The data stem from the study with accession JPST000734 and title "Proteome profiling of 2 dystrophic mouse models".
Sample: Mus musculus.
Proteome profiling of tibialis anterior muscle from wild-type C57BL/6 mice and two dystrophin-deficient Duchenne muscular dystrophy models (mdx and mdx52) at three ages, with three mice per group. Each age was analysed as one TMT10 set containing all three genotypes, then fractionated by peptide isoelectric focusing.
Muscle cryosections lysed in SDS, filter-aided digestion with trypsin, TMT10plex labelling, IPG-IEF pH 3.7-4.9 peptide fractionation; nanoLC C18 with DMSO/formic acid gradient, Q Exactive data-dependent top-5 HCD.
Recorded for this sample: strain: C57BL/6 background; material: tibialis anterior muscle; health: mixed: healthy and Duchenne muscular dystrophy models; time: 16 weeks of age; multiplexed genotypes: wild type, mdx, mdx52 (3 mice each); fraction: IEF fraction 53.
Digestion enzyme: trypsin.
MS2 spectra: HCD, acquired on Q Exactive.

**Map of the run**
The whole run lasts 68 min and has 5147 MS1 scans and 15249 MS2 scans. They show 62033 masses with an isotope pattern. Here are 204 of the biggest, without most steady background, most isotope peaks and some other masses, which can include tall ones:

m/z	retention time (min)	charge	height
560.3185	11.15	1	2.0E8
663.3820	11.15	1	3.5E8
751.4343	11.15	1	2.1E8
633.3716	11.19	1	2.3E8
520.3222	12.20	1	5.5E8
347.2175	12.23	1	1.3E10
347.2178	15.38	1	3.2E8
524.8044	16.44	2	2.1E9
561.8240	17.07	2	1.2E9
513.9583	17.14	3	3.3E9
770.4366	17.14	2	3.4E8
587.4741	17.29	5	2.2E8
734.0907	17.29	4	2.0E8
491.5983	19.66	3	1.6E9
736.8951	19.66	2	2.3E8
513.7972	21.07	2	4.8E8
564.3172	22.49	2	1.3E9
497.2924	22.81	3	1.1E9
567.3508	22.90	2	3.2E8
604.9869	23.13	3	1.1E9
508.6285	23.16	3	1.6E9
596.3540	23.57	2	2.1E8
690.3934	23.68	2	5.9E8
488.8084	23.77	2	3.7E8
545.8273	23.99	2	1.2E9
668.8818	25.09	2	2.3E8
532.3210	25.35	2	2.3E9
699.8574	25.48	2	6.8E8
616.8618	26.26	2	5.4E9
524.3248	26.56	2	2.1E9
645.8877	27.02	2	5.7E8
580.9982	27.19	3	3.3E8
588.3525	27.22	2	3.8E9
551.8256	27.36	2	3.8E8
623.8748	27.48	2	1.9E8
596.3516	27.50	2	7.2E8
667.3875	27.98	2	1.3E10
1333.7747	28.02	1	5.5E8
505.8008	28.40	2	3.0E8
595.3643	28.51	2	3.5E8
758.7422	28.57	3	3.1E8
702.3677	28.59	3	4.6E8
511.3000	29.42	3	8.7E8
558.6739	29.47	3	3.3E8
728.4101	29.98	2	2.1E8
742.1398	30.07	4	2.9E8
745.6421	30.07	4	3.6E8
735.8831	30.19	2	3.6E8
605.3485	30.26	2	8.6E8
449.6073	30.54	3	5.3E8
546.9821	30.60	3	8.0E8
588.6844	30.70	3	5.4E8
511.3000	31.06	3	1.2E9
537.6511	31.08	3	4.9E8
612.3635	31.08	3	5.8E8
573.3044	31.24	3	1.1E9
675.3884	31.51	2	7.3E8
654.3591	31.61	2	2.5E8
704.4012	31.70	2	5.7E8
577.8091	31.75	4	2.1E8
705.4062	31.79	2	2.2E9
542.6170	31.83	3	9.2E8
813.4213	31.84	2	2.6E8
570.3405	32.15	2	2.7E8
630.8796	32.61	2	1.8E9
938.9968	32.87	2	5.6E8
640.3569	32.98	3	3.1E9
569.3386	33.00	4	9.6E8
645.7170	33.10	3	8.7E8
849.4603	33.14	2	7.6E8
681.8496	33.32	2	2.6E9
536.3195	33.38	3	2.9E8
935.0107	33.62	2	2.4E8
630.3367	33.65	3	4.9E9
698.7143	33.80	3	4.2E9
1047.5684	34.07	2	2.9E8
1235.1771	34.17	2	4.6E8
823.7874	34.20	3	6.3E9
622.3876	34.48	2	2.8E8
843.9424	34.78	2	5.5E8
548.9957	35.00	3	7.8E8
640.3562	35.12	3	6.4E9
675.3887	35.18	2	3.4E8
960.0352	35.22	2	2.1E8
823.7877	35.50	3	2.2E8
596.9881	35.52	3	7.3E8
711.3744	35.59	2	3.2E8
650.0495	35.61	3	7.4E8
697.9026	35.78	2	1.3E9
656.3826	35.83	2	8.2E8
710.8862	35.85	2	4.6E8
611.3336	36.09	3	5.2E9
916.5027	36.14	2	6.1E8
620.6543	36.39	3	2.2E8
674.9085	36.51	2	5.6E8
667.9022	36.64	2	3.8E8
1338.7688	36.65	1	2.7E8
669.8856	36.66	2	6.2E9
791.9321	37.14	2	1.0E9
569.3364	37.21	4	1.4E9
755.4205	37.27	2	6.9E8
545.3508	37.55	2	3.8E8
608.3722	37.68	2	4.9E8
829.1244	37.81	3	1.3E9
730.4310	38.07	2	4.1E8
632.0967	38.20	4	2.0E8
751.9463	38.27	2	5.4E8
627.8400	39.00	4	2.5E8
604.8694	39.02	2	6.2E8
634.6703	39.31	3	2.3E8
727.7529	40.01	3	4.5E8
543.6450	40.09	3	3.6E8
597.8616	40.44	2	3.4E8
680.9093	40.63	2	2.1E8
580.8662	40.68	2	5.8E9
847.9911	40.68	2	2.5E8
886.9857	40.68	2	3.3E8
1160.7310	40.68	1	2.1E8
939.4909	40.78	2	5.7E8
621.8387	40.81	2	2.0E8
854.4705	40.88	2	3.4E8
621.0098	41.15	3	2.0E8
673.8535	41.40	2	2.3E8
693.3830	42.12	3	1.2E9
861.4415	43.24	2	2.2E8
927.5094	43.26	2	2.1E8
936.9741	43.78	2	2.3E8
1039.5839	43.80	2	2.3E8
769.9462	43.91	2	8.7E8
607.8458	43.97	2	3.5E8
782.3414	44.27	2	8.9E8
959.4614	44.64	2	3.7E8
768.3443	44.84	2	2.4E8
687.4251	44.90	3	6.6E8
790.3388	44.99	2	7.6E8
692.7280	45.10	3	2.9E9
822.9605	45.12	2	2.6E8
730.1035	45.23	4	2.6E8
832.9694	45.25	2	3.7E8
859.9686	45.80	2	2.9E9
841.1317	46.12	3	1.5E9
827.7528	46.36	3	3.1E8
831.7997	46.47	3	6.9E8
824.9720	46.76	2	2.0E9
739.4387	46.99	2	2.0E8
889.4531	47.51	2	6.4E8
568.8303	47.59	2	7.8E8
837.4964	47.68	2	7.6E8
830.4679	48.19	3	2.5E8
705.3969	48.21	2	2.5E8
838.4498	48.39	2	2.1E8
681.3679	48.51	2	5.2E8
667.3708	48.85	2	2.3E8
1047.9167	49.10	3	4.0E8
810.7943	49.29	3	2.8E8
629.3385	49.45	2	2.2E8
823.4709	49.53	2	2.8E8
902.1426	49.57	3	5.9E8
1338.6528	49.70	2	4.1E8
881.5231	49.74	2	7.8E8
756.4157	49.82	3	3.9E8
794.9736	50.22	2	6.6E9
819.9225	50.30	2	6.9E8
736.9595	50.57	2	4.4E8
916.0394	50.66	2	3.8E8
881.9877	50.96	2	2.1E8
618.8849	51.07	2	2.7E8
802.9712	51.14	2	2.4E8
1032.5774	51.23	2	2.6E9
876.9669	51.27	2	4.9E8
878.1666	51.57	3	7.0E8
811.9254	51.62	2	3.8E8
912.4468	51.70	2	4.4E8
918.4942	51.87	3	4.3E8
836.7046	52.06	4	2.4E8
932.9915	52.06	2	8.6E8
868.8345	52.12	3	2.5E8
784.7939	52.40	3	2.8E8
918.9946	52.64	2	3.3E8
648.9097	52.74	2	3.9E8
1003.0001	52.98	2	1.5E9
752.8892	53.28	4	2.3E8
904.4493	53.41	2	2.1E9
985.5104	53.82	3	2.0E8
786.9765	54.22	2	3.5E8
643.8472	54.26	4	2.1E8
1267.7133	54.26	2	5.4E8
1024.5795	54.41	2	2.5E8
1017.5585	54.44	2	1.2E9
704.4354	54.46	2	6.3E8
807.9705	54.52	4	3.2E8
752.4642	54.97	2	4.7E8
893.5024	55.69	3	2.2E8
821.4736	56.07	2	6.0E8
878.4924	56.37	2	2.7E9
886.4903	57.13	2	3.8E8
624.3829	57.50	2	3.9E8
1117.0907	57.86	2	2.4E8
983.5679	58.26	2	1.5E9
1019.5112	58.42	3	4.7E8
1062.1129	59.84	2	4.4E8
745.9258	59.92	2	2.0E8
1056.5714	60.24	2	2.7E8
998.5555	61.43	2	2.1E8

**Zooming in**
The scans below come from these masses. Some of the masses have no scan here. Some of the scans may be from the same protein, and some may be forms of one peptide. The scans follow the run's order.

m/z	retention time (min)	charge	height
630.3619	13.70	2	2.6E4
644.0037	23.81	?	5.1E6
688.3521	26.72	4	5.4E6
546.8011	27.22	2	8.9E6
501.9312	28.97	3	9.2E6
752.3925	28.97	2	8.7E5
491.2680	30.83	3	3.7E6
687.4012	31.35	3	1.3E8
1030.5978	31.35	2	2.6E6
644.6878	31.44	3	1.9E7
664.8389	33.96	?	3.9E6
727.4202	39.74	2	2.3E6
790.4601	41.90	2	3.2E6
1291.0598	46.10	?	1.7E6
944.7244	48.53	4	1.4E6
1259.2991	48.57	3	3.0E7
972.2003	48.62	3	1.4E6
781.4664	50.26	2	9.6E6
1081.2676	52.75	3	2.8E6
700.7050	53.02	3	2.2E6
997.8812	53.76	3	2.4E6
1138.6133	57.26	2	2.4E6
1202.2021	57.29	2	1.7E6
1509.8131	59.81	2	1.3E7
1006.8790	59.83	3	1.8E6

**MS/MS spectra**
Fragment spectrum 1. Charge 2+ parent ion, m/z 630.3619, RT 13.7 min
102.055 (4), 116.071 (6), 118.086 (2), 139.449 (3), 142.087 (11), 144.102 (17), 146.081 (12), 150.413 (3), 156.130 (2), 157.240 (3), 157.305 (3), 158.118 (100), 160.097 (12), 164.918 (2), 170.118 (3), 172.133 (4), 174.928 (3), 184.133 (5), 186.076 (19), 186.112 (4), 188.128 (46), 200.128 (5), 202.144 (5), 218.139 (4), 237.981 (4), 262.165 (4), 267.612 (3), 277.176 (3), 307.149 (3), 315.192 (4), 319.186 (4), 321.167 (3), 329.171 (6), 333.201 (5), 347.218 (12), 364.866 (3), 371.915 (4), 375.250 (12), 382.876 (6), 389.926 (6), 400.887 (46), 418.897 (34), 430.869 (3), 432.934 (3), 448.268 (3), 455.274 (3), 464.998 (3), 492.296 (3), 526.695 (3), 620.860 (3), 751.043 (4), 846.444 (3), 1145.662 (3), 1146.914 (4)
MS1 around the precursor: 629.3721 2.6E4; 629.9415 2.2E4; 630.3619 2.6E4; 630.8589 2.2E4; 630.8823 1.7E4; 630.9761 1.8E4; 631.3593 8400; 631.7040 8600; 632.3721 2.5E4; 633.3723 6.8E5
Putative peptide: no confident match

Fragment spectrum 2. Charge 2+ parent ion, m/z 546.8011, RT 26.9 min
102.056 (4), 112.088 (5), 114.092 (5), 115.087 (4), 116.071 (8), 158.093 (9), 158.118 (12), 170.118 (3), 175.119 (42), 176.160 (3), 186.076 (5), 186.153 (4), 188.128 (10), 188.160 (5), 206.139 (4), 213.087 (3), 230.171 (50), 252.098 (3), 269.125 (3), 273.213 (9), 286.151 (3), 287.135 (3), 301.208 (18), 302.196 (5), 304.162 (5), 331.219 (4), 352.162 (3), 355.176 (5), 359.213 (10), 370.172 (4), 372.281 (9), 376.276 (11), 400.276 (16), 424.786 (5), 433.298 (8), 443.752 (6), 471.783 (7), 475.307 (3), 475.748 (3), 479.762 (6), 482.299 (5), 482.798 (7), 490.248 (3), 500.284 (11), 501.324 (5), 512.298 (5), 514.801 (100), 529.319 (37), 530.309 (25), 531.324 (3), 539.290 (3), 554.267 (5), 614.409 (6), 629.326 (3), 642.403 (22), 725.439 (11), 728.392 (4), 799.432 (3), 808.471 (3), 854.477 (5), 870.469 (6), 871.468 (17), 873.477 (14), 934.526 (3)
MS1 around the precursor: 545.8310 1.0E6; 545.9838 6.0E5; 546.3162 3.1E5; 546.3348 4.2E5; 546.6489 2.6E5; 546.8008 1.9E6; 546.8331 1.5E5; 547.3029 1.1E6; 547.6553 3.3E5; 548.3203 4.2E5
Putative peptide: (+229.16)-AVELM(+15.99)ER
Assignment confidence: very strong, 99%
Protein: Cytoskeleton-associated protein 5 (Ckap5, A2AGT5)
Annotated peaks: {"175.119": "y1 +R", "304.162": "y2 +E", "301.208": "b1 +(+229.16)-A", "400.276": "b2 +V", "529.319": "b3 +E", "642.403": "b4 +L", "158.093": "y1-NH3", "286.151": "y2-H2O", "287.135": "y2-NH3", "500.284": "y4-CH4SO", "629.326": "y5-CH4SO", "728.392": "y6-CH4SO", "725.439": "b5-CH4SO", "273.213": "a1", "372.281": "a2", "501.324": "a3", "614.409": "a4", "514.801": "parent-CH4SO 2+", "102.056": "immonium E", "112.088": "immonium R-NH3", "230.171": "whole tag"}

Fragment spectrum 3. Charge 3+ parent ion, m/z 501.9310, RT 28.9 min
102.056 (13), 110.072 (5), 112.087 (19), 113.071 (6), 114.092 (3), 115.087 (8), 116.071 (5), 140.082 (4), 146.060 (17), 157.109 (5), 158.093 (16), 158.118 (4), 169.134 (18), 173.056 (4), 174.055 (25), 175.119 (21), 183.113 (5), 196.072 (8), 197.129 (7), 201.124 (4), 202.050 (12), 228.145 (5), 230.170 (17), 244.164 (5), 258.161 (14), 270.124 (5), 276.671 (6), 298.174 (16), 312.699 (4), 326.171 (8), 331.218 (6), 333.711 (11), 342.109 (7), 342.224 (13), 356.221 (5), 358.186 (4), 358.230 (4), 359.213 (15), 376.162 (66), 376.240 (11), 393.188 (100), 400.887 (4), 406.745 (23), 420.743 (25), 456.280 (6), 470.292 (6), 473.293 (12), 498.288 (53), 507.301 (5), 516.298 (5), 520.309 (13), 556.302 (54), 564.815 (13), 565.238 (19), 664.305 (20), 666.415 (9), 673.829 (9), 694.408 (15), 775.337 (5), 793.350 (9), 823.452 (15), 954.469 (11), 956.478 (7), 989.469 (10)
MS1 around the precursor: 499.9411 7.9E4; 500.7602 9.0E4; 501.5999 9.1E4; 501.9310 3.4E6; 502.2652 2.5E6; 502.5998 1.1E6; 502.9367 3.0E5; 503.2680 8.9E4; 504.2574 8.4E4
Putative peptide: (+229.16)-ERPVEVGDW(+31.99)R
Assignment confidence: strong, 90%
Protein: Troponin I, slow skeletal muscle (Tnni1, Q9WUZ5)
Annotated peaks: {"175.119": "y1 +R", "393.188": "y2 +W(+31.99)", "565.238": "y4 +GD", "664.305": "y5 +V", "793.350": "y6 +E", "989.469": "y8 +PV", "359.213": "b1 +(+229.16)-E", "258.161": "b2 2+ +R", "356.221": "b4 2+ +PV", "420.743": "b5 2+ +E", "556.302": "b8 2+ +VGD", "157.109": "y1-H2O", "158.093": "y1-NH3", "376.162": "y2-NH3", "775.337": "y6-H2O", "498.288": "b2-NH3", "298.174": "b3-NH3 2+", "694.408": "b4-NH3", "823.452": "b5-NH3", "331.218": "a1", "169.134": "int. PV-CO", "173.056": "int. GD", "197.129": "int. PV", "326.171": "int. PVE", "102.056": "immonium E", "112.087": "immonium R-NH3", "230.170": "whole tag"}

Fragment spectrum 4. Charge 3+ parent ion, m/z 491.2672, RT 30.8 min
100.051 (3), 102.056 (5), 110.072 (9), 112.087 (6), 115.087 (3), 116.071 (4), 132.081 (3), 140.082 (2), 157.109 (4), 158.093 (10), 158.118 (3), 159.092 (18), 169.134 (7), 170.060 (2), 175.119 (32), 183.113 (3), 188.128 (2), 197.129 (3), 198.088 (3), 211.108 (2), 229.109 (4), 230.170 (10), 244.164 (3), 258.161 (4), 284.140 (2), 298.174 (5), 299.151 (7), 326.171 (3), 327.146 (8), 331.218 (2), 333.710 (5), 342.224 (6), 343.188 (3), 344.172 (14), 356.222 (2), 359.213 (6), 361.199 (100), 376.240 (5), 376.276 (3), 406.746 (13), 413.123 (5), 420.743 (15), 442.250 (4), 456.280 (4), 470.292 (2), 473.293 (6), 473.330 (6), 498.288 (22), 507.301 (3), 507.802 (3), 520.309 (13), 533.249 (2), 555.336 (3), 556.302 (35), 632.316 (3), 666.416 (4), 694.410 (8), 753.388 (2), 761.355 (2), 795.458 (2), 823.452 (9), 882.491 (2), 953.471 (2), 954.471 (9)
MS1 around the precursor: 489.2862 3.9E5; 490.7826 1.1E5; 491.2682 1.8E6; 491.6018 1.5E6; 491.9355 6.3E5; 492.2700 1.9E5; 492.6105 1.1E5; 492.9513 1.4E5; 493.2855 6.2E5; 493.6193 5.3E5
Relative to scan 3, this peptide measures about 31.99 Da lighter. Recurring here: scan 3's b1, b2 2+, b4 2+, b5 2+, b8 2+ and y1. Moved by the same mass: scan 3's y2 to 361.199, y4 to 533.249, y5 to 632.316, y6 to 761.355.
Putative peptide: (+229.16)-ERPVEVGDWR
Assignment confidence: very strong, 99%
Protein: Troponin I, slow skeletal muscle (Tnni1, Q9WUZ5)
Annotated peaks: {"175.119": "y1 +R", "361.199": "y2 +W", "533.249": "y4 +GD", "632.316": "y5 +V", "761.355": "y6 +E", "359.213": "b1 +(+229.16)-E", "258.161": "b2 2+ +R", "356.222": "b4 2+ +PV", "420.743": "b5 2+ +E", "556.302": "b8 2+ +VGD", "157.109": "y1-H2O", "158.093": "y1-NH3", "343.188": "y2-H2O", "344.172": "y2-NH3", "498.288": "b2-NH3", "298.174": "b3-NH3 2+", "694.410": "b4-NH3", "823.452": "b5-NH3", "331.218": "a1", "169.134": "int. PV-CO", "197.129": "int. PV", "326.171": "int. PVE", "102.056": "immonium E", "112.087": "immonium R-NH3", "159.092": "immonium W", "230.170": "whole tag"}

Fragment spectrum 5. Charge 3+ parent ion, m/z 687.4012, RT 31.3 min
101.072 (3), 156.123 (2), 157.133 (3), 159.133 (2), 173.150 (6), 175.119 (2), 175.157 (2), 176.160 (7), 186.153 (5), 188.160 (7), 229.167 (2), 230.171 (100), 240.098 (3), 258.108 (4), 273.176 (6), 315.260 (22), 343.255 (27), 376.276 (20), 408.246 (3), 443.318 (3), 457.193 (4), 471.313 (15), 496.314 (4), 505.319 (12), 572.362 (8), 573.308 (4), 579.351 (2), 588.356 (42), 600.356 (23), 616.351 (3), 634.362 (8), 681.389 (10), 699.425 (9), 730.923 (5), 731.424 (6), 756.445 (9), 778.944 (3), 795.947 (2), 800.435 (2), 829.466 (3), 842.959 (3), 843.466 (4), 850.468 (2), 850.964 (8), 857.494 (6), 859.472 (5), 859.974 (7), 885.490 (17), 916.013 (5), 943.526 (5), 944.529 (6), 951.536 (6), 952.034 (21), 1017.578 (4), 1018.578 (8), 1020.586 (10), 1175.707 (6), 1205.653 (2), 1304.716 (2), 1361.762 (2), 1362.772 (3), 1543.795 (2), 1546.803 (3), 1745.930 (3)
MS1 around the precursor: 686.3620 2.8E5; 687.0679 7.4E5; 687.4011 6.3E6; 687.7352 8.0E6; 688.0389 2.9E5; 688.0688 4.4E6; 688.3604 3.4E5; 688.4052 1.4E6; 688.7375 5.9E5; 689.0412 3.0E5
Putative peptide: (+229.16)-IQEVGEPSK(+229.16)EEK(+229.16)
Assignment confidence: very strong, 99%
Protein: Translocation protein SEC62 (Sec62, Q8BU14)
Annotated peaks: {"376.276": "y1 +K(+229.16)", "505.319": "y2 +E", "634.362": "y3 +E", "496.314": "y4 2+ +K(+229.16)", "1175.707": "y6 +PS", "588.356": "y6 2+", "1361.762": "y8 +GE", "681.389": "y8 2+", "730.923": "y9 2+ +V", "859.472": "y11 2+ +QE", "343.255": "b1 +(+229.16)-I", "471.313": "b2 +Q", "600.356": "b3 +E", "699.425": "b4 +V", "756.445": "b5 +G", "885.490": "b6 +E", "842.959": "b11 2+", "616.351": "y3-H2O", "579.351": "y6-H2O 2+", "850.468": "y11-H2O 2+", "850.964": "y11-NH3 2+", "315.260": "a1", "443.318": "a2", "572.362": "a3", "857.494": "a6", "240.098": "int. QE-H2O", "258.108": "int. QE", "800.435": "int. PSK(+229.16)EE", "101.072": "immonium Q", "230.171": "whole tag", "731.424": "y9 2+ isotope", "843.466": "b11 2+ isotope", "859.974": "y11 2+ isotope", "1362.772": "y8 isotope"}

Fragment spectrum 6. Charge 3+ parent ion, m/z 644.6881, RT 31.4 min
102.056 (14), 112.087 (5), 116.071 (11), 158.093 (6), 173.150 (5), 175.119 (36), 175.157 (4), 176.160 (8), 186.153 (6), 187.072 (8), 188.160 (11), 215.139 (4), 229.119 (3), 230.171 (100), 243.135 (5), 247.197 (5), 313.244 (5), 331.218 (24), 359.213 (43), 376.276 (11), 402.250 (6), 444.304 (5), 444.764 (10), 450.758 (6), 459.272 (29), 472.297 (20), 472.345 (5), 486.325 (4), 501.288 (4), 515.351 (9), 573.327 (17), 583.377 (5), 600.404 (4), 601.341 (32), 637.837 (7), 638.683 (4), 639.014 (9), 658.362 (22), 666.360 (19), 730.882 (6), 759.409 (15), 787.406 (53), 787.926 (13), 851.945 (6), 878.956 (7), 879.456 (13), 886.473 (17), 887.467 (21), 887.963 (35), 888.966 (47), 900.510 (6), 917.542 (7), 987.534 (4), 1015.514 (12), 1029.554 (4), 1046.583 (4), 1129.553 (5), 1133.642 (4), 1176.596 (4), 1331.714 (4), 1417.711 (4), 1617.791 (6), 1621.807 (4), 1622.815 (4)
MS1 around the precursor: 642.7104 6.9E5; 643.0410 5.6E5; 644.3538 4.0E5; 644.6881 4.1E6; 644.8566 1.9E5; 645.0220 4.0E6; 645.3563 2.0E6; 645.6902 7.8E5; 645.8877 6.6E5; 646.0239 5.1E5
Putative peptide: (+229.16)-EELEREQQREK(+229.16)
Assignment confidence: very weak, 20%
Alternatives: (+229.16)-ELEEREQQREK(+229.16) [very weak, 5%]
These differ by one swap of neighbours.
Protein: Biogenesis of lysosome-related organelles complex 1 subunit 6 (Bloc1s6, Q9R0C0), if the peptide is right
Annotated peaks (best match): {"376.276": "y1 +K(+229.16)", "331.218": "y3 2+ +RE", "917.542": "y5 +QQ", "459.272": "y5 2+", "1046.583": "y6 +E", "1331.714": "y8 +ER", "666.360": "y8 2+", "359.213": "b1 +(+229.16)-E", "601.341": "b3 +EL", "886.473": "b5 +ER", "1015.514": "b6 +E", "900.510": "y5-NH3", "450.758": "y5-NH3 2+", "1029.554": "y6-NH3", "987.534": "a6", "638.683": "parent-H2O 3+", "639.014": "parent-NH3 3+", "102.056": "immonium E", "112.087": "immonium R-NH3", "230.171": "whole tag"}

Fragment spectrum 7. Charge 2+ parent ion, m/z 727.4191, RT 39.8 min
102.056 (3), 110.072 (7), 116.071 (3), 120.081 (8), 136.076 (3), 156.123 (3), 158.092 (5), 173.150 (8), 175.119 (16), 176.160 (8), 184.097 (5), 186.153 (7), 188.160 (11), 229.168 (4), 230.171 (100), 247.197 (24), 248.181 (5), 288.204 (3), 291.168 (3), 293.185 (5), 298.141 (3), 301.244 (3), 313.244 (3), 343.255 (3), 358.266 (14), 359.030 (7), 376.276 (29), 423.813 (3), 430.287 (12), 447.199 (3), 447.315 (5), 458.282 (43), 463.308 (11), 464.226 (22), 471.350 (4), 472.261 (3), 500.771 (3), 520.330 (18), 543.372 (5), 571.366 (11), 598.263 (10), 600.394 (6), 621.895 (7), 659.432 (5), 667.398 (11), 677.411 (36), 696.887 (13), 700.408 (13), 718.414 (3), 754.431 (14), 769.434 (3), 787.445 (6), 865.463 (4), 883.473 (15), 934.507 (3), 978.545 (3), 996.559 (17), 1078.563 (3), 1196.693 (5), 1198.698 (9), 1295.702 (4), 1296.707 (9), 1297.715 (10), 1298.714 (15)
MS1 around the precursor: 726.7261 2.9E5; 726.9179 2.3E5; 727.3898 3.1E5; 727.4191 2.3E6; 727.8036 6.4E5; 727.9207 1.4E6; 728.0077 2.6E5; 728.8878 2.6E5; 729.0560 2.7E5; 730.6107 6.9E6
Putative peptide: (+229.16)-K(+100.02)IESFGSK(+229.16)
Assignment confidence: strong, 90%
Protein: Peptidyl-prolyl cis-trans isomerase F, mitochondrial (Ppif, Q99KR7)
Annotated peaks: {"376.276": "y1 +K(+229.16)", "463.308": "y2 +S", "520.330": "y3 +G", "667.398": "y4 +F", "754.431": "y5 +S", "883.473": "y6 +E", "996.559": "y7 +I", "458.282": "b1 +(+229.16)-K(+100.02)", "571.366": "b2 +I", "700.408": "b3 +E", "787.445": "b4 +S", "934.507": "b5 +F", "1078.563": "b7 +GS", "358.266": "y1-H2O", "865.463": "y6-H2O", "978.545": "y7-H2O", "769.434": "b4-H2O", "430.287": "a1", "543.372": "a2", "718.414": "parent-H2O 2+", "102.056": "immonium E", "120.081": "immonium F", "230.171": "whole tag"}

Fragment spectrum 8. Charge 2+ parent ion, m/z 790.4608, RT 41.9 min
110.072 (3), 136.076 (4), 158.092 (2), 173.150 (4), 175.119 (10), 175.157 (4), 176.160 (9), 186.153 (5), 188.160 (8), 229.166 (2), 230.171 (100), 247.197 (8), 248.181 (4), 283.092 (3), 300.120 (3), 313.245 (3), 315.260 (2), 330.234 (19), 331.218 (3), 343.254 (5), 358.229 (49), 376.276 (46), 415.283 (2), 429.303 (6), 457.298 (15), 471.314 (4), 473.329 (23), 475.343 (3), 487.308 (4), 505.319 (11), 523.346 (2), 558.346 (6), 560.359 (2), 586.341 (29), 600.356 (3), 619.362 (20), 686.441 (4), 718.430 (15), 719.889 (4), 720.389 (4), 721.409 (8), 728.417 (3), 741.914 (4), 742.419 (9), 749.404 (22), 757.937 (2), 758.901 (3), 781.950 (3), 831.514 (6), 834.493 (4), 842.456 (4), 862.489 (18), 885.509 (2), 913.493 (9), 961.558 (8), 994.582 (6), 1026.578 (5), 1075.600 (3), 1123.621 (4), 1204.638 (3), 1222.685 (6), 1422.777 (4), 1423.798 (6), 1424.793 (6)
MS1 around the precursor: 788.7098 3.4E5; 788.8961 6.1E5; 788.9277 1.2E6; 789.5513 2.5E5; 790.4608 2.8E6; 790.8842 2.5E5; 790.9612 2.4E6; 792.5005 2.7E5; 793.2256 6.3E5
Putative peptide: (+229.16)-QVEYLVNEK(+229.16)
Assignment confidence: very strong, 99%
Protein: Aspartate aminotransferase, cytoplasmic (Got1, P05201)
Annotated peaks: {"376.276": "y1 +K(+229.16)", "505.319": "y2 +E", "619.362": "y3 +N", "718.430": "y4 +V", "831.514": "y5 +L", "994.582": "y6 +Y", "1123.621": "y7 +E", "1222.685": "y8 +V", "358.229": "b1 +(+229.16)-Q", "457.298": "b2 +V", "586.341": "b3 +E", "749.404": "b4 +Y", "862.489": "b5 +L", "961.558": "b6 +V", "1075.600": "b7 +N", "1204.638": "b8 +E", "487.308": "y2-H2O", "330.234": "a1", "429.303": "a2", "558.346": "a3", "721.409": "a4", "834.493": "a5", "781.950": "parent-NH3 2+", "136.076": "immonium Y", "230.171": "whole tag"}

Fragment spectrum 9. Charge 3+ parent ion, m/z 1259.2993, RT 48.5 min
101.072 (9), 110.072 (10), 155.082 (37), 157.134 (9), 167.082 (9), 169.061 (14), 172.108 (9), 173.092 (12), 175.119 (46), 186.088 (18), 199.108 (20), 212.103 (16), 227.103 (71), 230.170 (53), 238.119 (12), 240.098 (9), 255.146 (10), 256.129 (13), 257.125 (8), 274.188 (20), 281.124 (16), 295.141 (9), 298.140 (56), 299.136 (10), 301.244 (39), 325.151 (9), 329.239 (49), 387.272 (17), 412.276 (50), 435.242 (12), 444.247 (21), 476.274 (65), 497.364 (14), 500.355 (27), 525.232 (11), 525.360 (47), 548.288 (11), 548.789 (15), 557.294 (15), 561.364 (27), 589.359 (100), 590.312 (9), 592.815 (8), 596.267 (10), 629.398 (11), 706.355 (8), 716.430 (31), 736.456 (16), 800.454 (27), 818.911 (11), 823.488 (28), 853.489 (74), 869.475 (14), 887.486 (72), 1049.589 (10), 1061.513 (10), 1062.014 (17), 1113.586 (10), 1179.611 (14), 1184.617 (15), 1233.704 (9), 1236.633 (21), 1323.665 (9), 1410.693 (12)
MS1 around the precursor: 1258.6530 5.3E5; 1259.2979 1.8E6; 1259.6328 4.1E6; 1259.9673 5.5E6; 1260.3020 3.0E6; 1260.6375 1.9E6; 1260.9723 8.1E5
Putative peptide: (+229.16)-VM(+15.99)LPNSPEALGQATPGTSSGPGASSGPGGDHSELIVR
Assignment confidence: very strong, 99%
Protein: Elongation factor 1-delta (Eef1d, Q91VK2)
Annotated peaks: {"175.119": "y1 +R", "274.188": "y2 +V", "387.272": "y3 +I", "500.355": "y4 +L", "629.398": "y5 +E", "716.430": "y6 +S", "853.489": "y7 +H", "1179.611": "y11", "590.312": "y11 2+", "1236.633": "y12 +G", "1323.665": "y13 +S", "1410.693": "y14 +S", "1061.513": "y23 2+", "329.239": "b1 +(+229.16)-V", "476.274": "b2 +M(+15.99)", "589.359": "b3 +L", "800.454": "b5 +PN", "887.486": "b6 +S", "1113.586": "b8 +PE", "1184.617": "b9 +A", "412.276": "b2-CH4SO", "525.360": "b3-CH4SO", "736.456": "b5-CH4SO", "823.488": "b6-CH4SO", "869.475": "b6-H2O", "1049.589": "b8-CH4SO", "1233.704": "b10-CH4SO", "301.244": "a1", "561.364": "a3", "155.082": "int. PG", "173.092": "int. AT", "186.088": "int. GQ", "199.108": "int. TP", "212.103": "int. PN", "227.103": "int. PE", "238.119": "int. TPG-H2O", "256.129": "int. TPG", "257.125": "int. GQA", "281.124": "int. PNS-H2O", "298.140": "int. PEA", "299.136": "int. PNS", "525.232": "int. PNSPE", "596.267": "int. PNSPEA", "101.072": "immonium Q", "110.072": "immonium H", "230.170": "whole tag", "1062.014": "y23 2+ isotope"}

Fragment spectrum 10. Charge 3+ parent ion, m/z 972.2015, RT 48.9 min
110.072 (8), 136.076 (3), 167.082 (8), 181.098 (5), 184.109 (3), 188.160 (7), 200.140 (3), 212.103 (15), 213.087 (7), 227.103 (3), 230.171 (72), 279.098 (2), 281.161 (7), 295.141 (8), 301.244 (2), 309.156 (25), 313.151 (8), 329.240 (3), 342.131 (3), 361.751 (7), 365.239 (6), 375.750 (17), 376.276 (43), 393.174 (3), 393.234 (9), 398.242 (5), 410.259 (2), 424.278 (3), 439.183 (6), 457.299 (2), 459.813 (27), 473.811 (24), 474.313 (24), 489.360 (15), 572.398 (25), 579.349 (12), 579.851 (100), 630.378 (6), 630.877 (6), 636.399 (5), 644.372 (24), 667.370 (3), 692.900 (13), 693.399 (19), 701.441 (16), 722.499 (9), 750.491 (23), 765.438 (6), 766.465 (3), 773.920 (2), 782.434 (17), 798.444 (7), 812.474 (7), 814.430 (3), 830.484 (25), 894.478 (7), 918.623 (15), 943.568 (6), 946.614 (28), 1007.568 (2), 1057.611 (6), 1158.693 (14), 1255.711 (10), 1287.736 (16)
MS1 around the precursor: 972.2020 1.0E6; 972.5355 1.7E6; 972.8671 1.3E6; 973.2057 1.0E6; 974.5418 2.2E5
Putative peptide: (+229.16)-YK(+229.16)PVPDEPPNPTNIEEM(+15.99)LK(+229.16)
Assignment confidence: very strong, 99%
Protein: Tropomodulin-4 (Tmod4, Q9JLH8)
Annotated peaks: {"376.276": "y1 +K(+229.16)", "489.360": "y2 +L", "636.399": "y3 +M(+15.99)", "765.438": "y4 +E", "894.478": "y5 +E", "1007.568": "y6 +I", "814.430": "y12 2+", "393.234": "b1 +(+229.16)-Y", "750.491": "b2 +K(+229.16)", "375.750": "b2 2+", "424.278": "b3 2+ +P", "946.614": "b4 +V", "473.811": "b4 2+", "1158.693": "b6 +PD", "579.851": "b6 2+", "1287.736": "b7 +E", "644.372": "b7 2+", "692.900": "b8 2+ +P", "798.444": "b10 2+ +PN", "572.398": "y3-CH4SO", "701.441": "y4-CH4SO", "830.484": "y5-CH4SO", "943.568": "y6-CH4SO", "1057.611": "y7-CH4SO", "1255.711": "y9-CH4SO", "782.434": "y12-CH4SO 2+", "365.239": "a1", "722.499": "a2", "918.623": "a4", "184.109": "int. PN-CO", "212.103": "int. PN", "213.087": "int. PD", "227.103": "int. EP", "295.141": "int. NPT-H2O", "309.156": "int. PPN", "313.151": "int. NPT", "342.131": "int. PDE", "439.183": "int. PDEP", "136.076": "immonium Y", "230.171": "whole tag", "474.313": "b4 2+ isotope", "693.399": "b8 2+ isotope"}

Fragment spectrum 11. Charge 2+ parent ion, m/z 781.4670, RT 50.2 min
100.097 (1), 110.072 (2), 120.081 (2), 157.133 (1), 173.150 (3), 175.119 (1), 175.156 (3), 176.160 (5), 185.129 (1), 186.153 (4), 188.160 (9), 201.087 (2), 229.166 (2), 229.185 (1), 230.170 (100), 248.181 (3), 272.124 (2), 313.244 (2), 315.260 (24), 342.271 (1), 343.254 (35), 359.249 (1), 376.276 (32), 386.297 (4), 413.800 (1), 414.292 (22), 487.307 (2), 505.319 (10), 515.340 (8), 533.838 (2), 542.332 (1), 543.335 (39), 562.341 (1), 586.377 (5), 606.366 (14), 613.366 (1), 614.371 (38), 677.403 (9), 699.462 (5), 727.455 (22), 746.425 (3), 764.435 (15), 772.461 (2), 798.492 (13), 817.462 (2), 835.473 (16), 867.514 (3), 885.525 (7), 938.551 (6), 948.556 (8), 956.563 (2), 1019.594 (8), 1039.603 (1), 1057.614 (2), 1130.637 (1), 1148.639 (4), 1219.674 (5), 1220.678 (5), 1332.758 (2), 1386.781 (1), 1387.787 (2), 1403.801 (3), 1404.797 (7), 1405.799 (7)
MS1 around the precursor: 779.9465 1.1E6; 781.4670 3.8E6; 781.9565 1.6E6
Putative peptide: (+229.16)-LAEALASATEK(+229.16)
Assignment confidence: very strong, 99%
Protein: Tudor-interacting repair regulator protein (Nudt16l1, Q8VHN8)
Annotated peaks: {"376.276": "y1 +K(+229.16)", "505.319": "y2 +E", "606.366": "y3 +T", "677.403": "y4 +A", "764.435": "y5 +S", "835.473": "y6 +A", "948.556": "y7 +L", "1019.594": "y8 +A", "1148.639": "y9 +E", "1219.674": "y10 +A", "343.254": "b1 +(+229.16)-L", "414.292": "b2 +A", "543.335": "b3 +E", "614.371": "b4 +A", "727.455": "b5 +L", "798.492": "b6 +A", "885.525": "b7 +S", "956.563": "b8 +A", "1057.614": "b9 +T", "359.249": "y1-NH3", "487.307": "y2-H2O", "746.425": "y5-H2O", "817.462": "y6-H2O", "867.514": "b7-H2O", "938.551": "b8-H2O", "1039.603": "b9-H2O", "315.260": "a1", "386.297": "a2", "515.340": "a3", "586.377": "a4", "699.462": "a5", "772.461": "parent-H2O 2+", "157.133": "int. AL-CO", "185.129": "int. AL", "201.087": "int. AE", "272.124": "int. AEA", "230.170": "whole tag", "1220.678": "y10 isotope"}

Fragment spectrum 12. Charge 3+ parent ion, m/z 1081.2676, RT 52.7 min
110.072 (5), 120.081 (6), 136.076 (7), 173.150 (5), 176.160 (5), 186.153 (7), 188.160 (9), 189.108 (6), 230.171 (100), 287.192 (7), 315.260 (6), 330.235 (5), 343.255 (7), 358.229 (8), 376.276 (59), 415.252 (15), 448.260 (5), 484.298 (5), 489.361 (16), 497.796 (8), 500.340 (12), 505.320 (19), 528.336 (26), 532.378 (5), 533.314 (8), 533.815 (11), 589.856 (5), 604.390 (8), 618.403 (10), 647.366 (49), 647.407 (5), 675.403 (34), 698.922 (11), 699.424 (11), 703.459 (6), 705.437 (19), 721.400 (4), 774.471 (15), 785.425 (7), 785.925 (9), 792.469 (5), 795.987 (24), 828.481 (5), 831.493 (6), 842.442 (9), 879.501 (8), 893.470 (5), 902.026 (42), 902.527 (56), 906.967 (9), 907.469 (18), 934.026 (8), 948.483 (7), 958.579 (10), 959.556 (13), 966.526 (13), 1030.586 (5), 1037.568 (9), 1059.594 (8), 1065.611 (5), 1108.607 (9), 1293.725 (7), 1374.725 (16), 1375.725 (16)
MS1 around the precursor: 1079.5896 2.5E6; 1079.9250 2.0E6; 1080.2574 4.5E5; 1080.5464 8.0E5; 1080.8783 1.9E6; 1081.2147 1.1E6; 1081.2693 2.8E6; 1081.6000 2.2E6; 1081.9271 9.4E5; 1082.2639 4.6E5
Putative peptide: (+229.16)-GAGLFVGQAGTADPDK(+229.16)FQGM(+15.99)ISELK(+229.16) picked at isotope +1
Assignment confidence: moderate, 80%
Alternatives: (+229.16)-GAGLFVGQAGTADP(+15.99)DK(+229.16)FQGMISELK(+229.16) picked at isotope +1 [very weak, 5%]
Too few site-determining ions to place the modification firmly.
Protein: Collagen alpha-1(XVIII) chain (Col18a1, P39061)
Annotated peaks (best match): {"376.276": "y1 +K(+229.16)", "489.361": "y2 +L", "618.403": "y3 +E", "705.437": "y4 +S", "934.026": "y12 2+", "287.192": "b1 +(+229.16)-G", "358.229": "b2 +A", "415.252": "b3 +G", "528.336": "b4 +L", "675.403": "b5 +F", "774.471": "b6 +V", "831.493": "b7 +G", "959.556": "b8 +Q", "1030.586": "b9 +A", "1374.725": "b13", "958.579": "y7-CH4SO", "902.026": "y12-CH4SO 2+", "330.235": "a2", "500.340": "a4", "647.407": "a5", "1059.594": "parent-CH4SO 3+", "120.081": "immonium F", "230.171": "whole tag", "902.527": "y12-CH4SO 2+ isotope", "1375.725": "b13 isotope"}

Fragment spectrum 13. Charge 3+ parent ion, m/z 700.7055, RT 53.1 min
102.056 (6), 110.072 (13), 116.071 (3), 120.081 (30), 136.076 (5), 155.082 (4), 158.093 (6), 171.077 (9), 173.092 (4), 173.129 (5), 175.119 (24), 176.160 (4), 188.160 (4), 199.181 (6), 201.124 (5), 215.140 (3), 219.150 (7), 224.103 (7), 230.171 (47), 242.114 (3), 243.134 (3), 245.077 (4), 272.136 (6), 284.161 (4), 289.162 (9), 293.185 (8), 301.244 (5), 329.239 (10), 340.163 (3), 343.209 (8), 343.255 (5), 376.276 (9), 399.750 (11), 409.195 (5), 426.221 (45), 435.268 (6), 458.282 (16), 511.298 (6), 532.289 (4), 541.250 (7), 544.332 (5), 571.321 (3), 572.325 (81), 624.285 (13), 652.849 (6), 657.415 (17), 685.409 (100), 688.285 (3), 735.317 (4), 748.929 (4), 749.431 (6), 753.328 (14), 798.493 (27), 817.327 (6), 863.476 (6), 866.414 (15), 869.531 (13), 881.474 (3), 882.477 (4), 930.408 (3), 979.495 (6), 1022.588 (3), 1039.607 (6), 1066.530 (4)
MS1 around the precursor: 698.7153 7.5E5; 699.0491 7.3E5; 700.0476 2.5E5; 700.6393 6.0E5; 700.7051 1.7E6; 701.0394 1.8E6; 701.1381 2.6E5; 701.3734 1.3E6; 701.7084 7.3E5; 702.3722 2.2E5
Putative peptide: (+229.16)-VENLLATSLLEM(+15.99)DHNR
Assignment confidence: very strong, 99%
Protein: Rho GTPase-activating protein 5 (Arhgap5, P97393)
Annotated peaks: {"175.119": "y1 +R", "289.162": "y2 +N", "426.221": "y3 +H", "541.250": "y4 +D", "688.285": "y5 +M(+15.99)", "817.327": "y6 +E", "930.408": "y7 +L", "329.239": "b1 +(+229.16)-V", "458.282": "b2 +E", "572.325": "b3 +N", "685.409": "b4 +L", "798.493": "b5 +L", "869.531": "b6 +A", "158.093": "y1-NH3", "272.136": "y2-NH3", "409.195": "y3-NH3", "624.285": "y5-CH4SO", "753.328": "y6-CH4SO", "866.414": "y7-CH4SO", "979.495": "y8-CH4SO", "1066.530": "y9-CH4SO", "1039.607": "b8-H2O", "301.244": "a1", "544.332": "a3", "657.415": "a4", "155.082": "int. AT-H2O", "173.092": "int. AT", "173.129": "int. SL-CO", "201.124": "int. SL", "215.140": "int. LE-CO", "243.134": "int. LE", "102.056": "immonium E", "110.072": "immonium H", "230.171": "whole tag"}

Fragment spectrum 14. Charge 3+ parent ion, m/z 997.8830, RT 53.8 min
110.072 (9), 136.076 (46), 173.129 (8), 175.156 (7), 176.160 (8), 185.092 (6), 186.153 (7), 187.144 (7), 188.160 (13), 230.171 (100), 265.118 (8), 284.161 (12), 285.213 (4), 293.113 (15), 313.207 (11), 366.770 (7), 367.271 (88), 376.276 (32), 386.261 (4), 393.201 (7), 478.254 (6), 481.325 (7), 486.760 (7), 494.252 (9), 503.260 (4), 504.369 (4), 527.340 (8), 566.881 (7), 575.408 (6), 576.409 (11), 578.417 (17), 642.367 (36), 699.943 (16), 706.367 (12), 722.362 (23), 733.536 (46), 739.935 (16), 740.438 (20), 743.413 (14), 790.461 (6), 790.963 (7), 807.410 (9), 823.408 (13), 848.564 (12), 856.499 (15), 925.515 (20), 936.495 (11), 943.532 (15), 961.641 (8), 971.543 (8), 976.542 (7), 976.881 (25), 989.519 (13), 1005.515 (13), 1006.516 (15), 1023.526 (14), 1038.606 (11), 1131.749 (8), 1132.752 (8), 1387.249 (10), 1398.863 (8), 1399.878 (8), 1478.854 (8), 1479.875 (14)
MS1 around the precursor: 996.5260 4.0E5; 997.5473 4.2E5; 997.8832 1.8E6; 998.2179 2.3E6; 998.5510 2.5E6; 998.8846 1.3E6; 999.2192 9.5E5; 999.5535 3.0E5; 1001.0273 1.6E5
Putative peptide: (+229.16)-M(+15.99)TLDTLSIYETPSM(+31.99)GLLDK(+229.16)K(+229.16)
Assignment confidence: strong, 85%
Protein: Eukaryotic translation initiation factor 3 subunit B (Eif3b, Q8JZQ9)
Annotated peaks: {"376.276": "y1 +K(+229.16)", "733.536": "y2 +K(+229.16)", "367.271": "y2 2+", "848.564": "y3 +D", "961.641": "y4 +L", "481.325": "y4 2+", "1131.749": "y6 +GL", "1478.854": "y9 +PSM(+31.99)", "739.935": "y9 2+", "790.461": "y10 2+ +T", "478.254": "b2 +(+229.16)-M(+15.99)T", "706.367": "b4 +LD", "807.410": "b5 +T", "527.340": "b3-CH4SO", "642.367": "b4-CH4SO", "743.413": "b5-CH4SO", "856.499": "b6-CH4SO", "943.532": "b7-CH4SO", "989.519": "b7-H2O", "976.542": "parent-CH4SO 3+", "136.076": "immonium Y", "230.171": "whole tag", "740.438": "y9 2+ isotope", "790.963": "y10 2+ isotope", "1132.752": "y6 isotope"}

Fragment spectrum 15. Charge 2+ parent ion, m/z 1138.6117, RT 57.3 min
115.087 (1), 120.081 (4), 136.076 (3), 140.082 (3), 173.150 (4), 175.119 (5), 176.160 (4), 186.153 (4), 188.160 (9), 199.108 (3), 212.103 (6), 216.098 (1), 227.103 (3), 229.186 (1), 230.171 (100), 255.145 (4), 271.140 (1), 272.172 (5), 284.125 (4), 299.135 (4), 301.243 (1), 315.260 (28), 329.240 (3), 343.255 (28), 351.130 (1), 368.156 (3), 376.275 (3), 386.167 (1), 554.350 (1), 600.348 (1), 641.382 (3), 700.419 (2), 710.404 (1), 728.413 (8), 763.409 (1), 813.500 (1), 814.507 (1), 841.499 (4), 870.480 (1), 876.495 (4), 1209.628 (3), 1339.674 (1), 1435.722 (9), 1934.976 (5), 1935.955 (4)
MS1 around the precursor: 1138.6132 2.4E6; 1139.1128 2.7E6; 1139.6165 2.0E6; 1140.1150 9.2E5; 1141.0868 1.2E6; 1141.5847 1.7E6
Putative peptide: (+229.16)-LPNSSLPEGFELYSQLPR
Assignment confidence: very strong, 99%
Protein: RNA polymerase II-associated protein 1 (Rpap1, Q80TE0)
Annotated peaks: {"175.119": "y1 +R", "272.172": "y2 +P", "600.348": "y5 +SQL", "763.409": "y6 +Y", "876.495": "y7 +L", "1209.628": "y10 +GFE", "1435.722": "y12 +PE", "343.255": "b1 +(+229.16)-L", "554.350": "b3 +PN", "641.382": "b4 +S", "728.413": "b5 +S", "841.499": "b6 +L", "255.145": "y2-NH3", "710.404": "b5-H2O", "315.260": "a1", "700.419": "a5", "813.500": "a6", "284.125": "int. PEG", "299.135": "int. PNS", "386.167": "int. PNSS", "120.081": "immonium F", "136.076": "immonium Y", "230.171": "whole tag"}

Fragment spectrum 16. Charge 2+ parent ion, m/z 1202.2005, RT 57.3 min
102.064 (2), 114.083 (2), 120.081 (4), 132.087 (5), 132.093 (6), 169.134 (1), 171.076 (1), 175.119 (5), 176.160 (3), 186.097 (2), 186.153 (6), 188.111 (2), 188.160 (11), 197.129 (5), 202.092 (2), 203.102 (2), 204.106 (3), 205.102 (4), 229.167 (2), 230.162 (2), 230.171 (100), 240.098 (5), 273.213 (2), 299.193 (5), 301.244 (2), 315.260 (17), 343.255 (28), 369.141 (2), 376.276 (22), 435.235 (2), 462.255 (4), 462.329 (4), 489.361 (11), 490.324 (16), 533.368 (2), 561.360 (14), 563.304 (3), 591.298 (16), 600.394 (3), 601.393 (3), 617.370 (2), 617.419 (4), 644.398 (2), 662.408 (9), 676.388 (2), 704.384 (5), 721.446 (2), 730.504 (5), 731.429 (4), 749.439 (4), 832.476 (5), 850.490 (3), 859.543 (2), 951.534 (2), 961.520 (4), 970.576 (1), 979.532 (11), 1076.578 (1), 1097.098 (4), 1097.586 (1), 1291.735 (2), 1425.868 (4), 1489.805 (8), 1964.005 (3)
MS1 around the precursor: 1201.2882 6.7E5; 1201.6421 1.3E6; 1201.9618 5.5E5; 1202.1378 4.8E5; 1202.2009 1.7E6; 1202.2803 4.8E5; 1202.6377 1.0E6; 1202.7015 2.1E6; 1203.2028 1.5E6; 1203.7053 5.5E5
Putative peptide: (+229.16)-IFATSTEPVLQQELQLK(+229.16)
Assignment confidence: very strong, 99%
Protein: E3 ubiquitin-protein ligase MYCBP2 (Mycbp2, Q7TPH6)
Annotated peaks: {"376.276": "y1 +K(+229.16)", "489.361": "y2 +L", "617.419": "y3 +Q", "730.504": "y4 +L", "859.543": "y5 +E", "343.255": "b1 +(+229.16)-I", "490.324": "b2 +F", "561.360": "b3 +A", "662.408": "b4 +T", "749.439": "b5 +S", "850.490": "b6 +T", "979.532": "b7 +E", "1076.578": "b8 +P", "600.394": "y3-NH3", "970.576": "y6-NH3", "644.398": "b4-H2O", "731.429": "b5-H2O", "832.476": "b6-H2O", "961.520": "b7-H2O", "315.260": "a1", "462.329": "a2", "533.368": "a3", "721.446": "a5", "951.534": "a7", "169.134": "int. PV-CO", "197.129": "int. PV", "120.081": "immonium F", "230.171": "whole tag"}

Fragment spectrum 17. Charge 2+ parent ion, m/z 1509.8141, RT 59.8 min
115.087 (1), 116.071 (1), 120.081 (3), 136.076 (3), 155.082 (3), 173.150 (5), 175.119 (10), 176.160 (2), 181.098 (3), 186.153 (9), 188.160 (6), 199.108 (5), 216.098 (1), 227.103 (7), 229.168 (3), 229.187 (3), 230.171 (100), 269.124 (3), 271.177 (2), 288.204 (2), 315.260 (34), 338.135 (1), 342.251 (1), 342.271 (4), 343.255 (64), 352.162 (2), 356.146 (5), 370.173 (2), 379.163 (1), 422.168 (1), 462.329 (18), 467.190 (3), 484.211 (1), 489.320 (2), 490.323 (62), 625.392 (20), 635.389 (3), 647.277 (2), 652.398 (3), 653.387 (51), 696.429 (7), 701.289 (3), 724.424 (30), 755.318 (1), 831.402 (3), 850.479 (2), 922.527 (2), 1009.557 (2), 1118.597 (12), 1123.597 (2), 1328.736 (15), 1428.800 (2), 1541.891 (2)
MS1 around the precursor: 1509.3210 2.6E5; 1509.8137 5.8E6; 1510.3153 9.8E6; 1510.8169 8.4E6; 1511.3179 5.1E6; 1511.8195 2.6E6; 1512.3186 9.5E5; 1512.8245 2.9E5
Putative peptide: (+229.16)-LFYAPTSGGPEELVPIPGNTNYAILR
Assignment confidence: very strong, 99%
Protein: Collagen alpha-1(XII) chain (Col12a1, Q60847)
Annotated peaks: {"175.119": "y1 +R", "288.204": "y2 +L", "635.389": "y5 +YAI", "850.479": "y7 +TN", "1118.597": "y10 +PGN", "1328.736": "y12 +PI", "343.255": "b1 +(+229.16)-L", "490.323": "b2 +F", "653.387": "b3 +Y", "724.424": "b4 +A", "922.527": "b6 +PT", "1009.557": "b7 +S", "1123.597": "b9 +GG", "271.177": "y2-NH3", "315.260": "a1", "462.329": "a2", "625.392": "a3", "696.429": "a4", "155.082": "int. GP", "181.098": "int. PT-H2O", "199.108": "int. PT", "216.098": "int. NT", "227.103": "int. PE", "269.124": "int. PGN", "338.135": "int. PEE-H2O", "356.146": "int. PEE", "370.173": "int. PGNT", "379.163": "int. TNY", "647.277": "int. PGNTNY", "120.081": "immonium F", "136.076": "immonium Y", "230.171": "whole tag"}

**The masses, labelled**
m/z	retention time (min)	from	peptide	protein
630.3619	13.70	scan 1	unlabelled	-
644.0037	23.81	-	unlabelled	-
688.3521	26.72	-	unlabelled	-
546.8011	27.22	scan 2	(+229.16)-AVELM(+15.99)ER	Ckap5
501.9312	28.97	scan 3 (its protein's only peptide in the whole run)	(+229.16)-ERPVEVGDW(+31.99)R	Tnni1 (rests on one peptide)
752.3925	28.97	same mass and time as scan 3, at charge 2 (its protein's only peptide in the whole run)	(+229.16)-ERPVEVGDW(+31.99)R	Tnni1 (rests on one peptide)
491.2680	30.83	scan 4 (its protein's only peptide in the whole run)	(+229.16)-ERPVEVGDWR	Tnni1 (rests on one peptide)
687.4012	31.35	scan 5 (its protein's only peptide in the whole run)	(+229.16)-IQEVGEPSK(+229.16)EEK(+229.16)	Sec62 (rests on one peptide)
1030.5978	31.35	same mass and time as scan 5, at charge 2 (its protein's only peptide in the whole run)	(+229.16)-IQEVGEPSK(+229.16)EEK(+229.16)	Sec62 (rests on one peptide)
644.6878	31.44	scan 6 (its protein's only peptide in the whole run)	(+229.16)-EELEREQQREK(+229.16) (only a guess)	Bloc1s6, if the peptide is right (rests on one peptide)
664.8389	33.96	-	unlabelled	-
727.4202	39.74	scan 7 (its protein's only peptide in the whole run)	(+229.16)-K(+100.02)IESFGSK(+229.16)	Ppif (rests on one peptide)
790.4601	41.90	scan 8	(+229.16)-QVEYLVNEK(+229.16)	Got1
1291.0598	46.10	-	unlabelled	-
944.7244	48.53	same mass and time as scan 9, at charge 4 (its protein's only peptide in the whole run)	(+229.16)-VM(+15.99)LPNSPEALGQATPGTSSGPGASSGPGGDHSELIVR	Eef1d (rests on one peptide)
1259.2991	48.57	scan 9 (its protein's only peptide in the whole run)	(+229.16)-VM(+15.99)LPNSPEALGQATPGTSSGPGASSGPGGDHSELIVR	Eef1d (rests on one peptide)
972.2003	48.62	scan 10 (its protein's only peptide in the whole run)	(+229.16)-YK(+229.16)PVPDEPPNPTNIEEM(+15.99)LK(+229.16)	Tmod4 (rests on one peptide)
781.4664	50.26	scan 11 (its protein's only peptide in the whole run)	(+229.16)-LAEALASATEK(+229.16)	Nudt16l1 (rests on one peptide)
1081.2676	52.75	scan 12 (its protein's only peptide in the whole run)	(+229.16)-GAGLFVGQAGTADPDK(+229.16)FQGM(+15.99)ISELK(+229.16) picked at isotope +1 (site uncertain)	Col18a1 (rests on one peptide)
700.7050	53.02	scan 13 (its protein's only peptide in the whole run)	(+229.16)-VENLLATSLLEM(+15.99)DHNR	Arhgap5 (rests on one peptide)
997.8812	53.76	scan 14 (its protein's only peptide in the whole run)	(+229.16)-M(+15.99)TLDTLSIYETPSM(+31.99)GLLDK(+229.16)K(+229.16)	Eif3b (rests on one peptide)
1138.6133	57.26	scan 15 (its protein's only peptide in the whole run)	(+229.16)-LPNSSLPEGFELYSQLPR	Rpap1 (rests on one peptide)
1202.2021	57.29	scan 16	(+229.16)-IFATSTEPVLQQELQLK(+229.16)	Mycbp2
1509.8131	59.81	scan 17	(+229.16)-LFYAPTSGGPEELVPIPGNTNYAILR	Col12a1
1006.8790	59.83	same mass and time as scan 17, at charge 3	(+229.16)-LFYAPTSGGPEELVPIPGNTNYAILR	Col12a1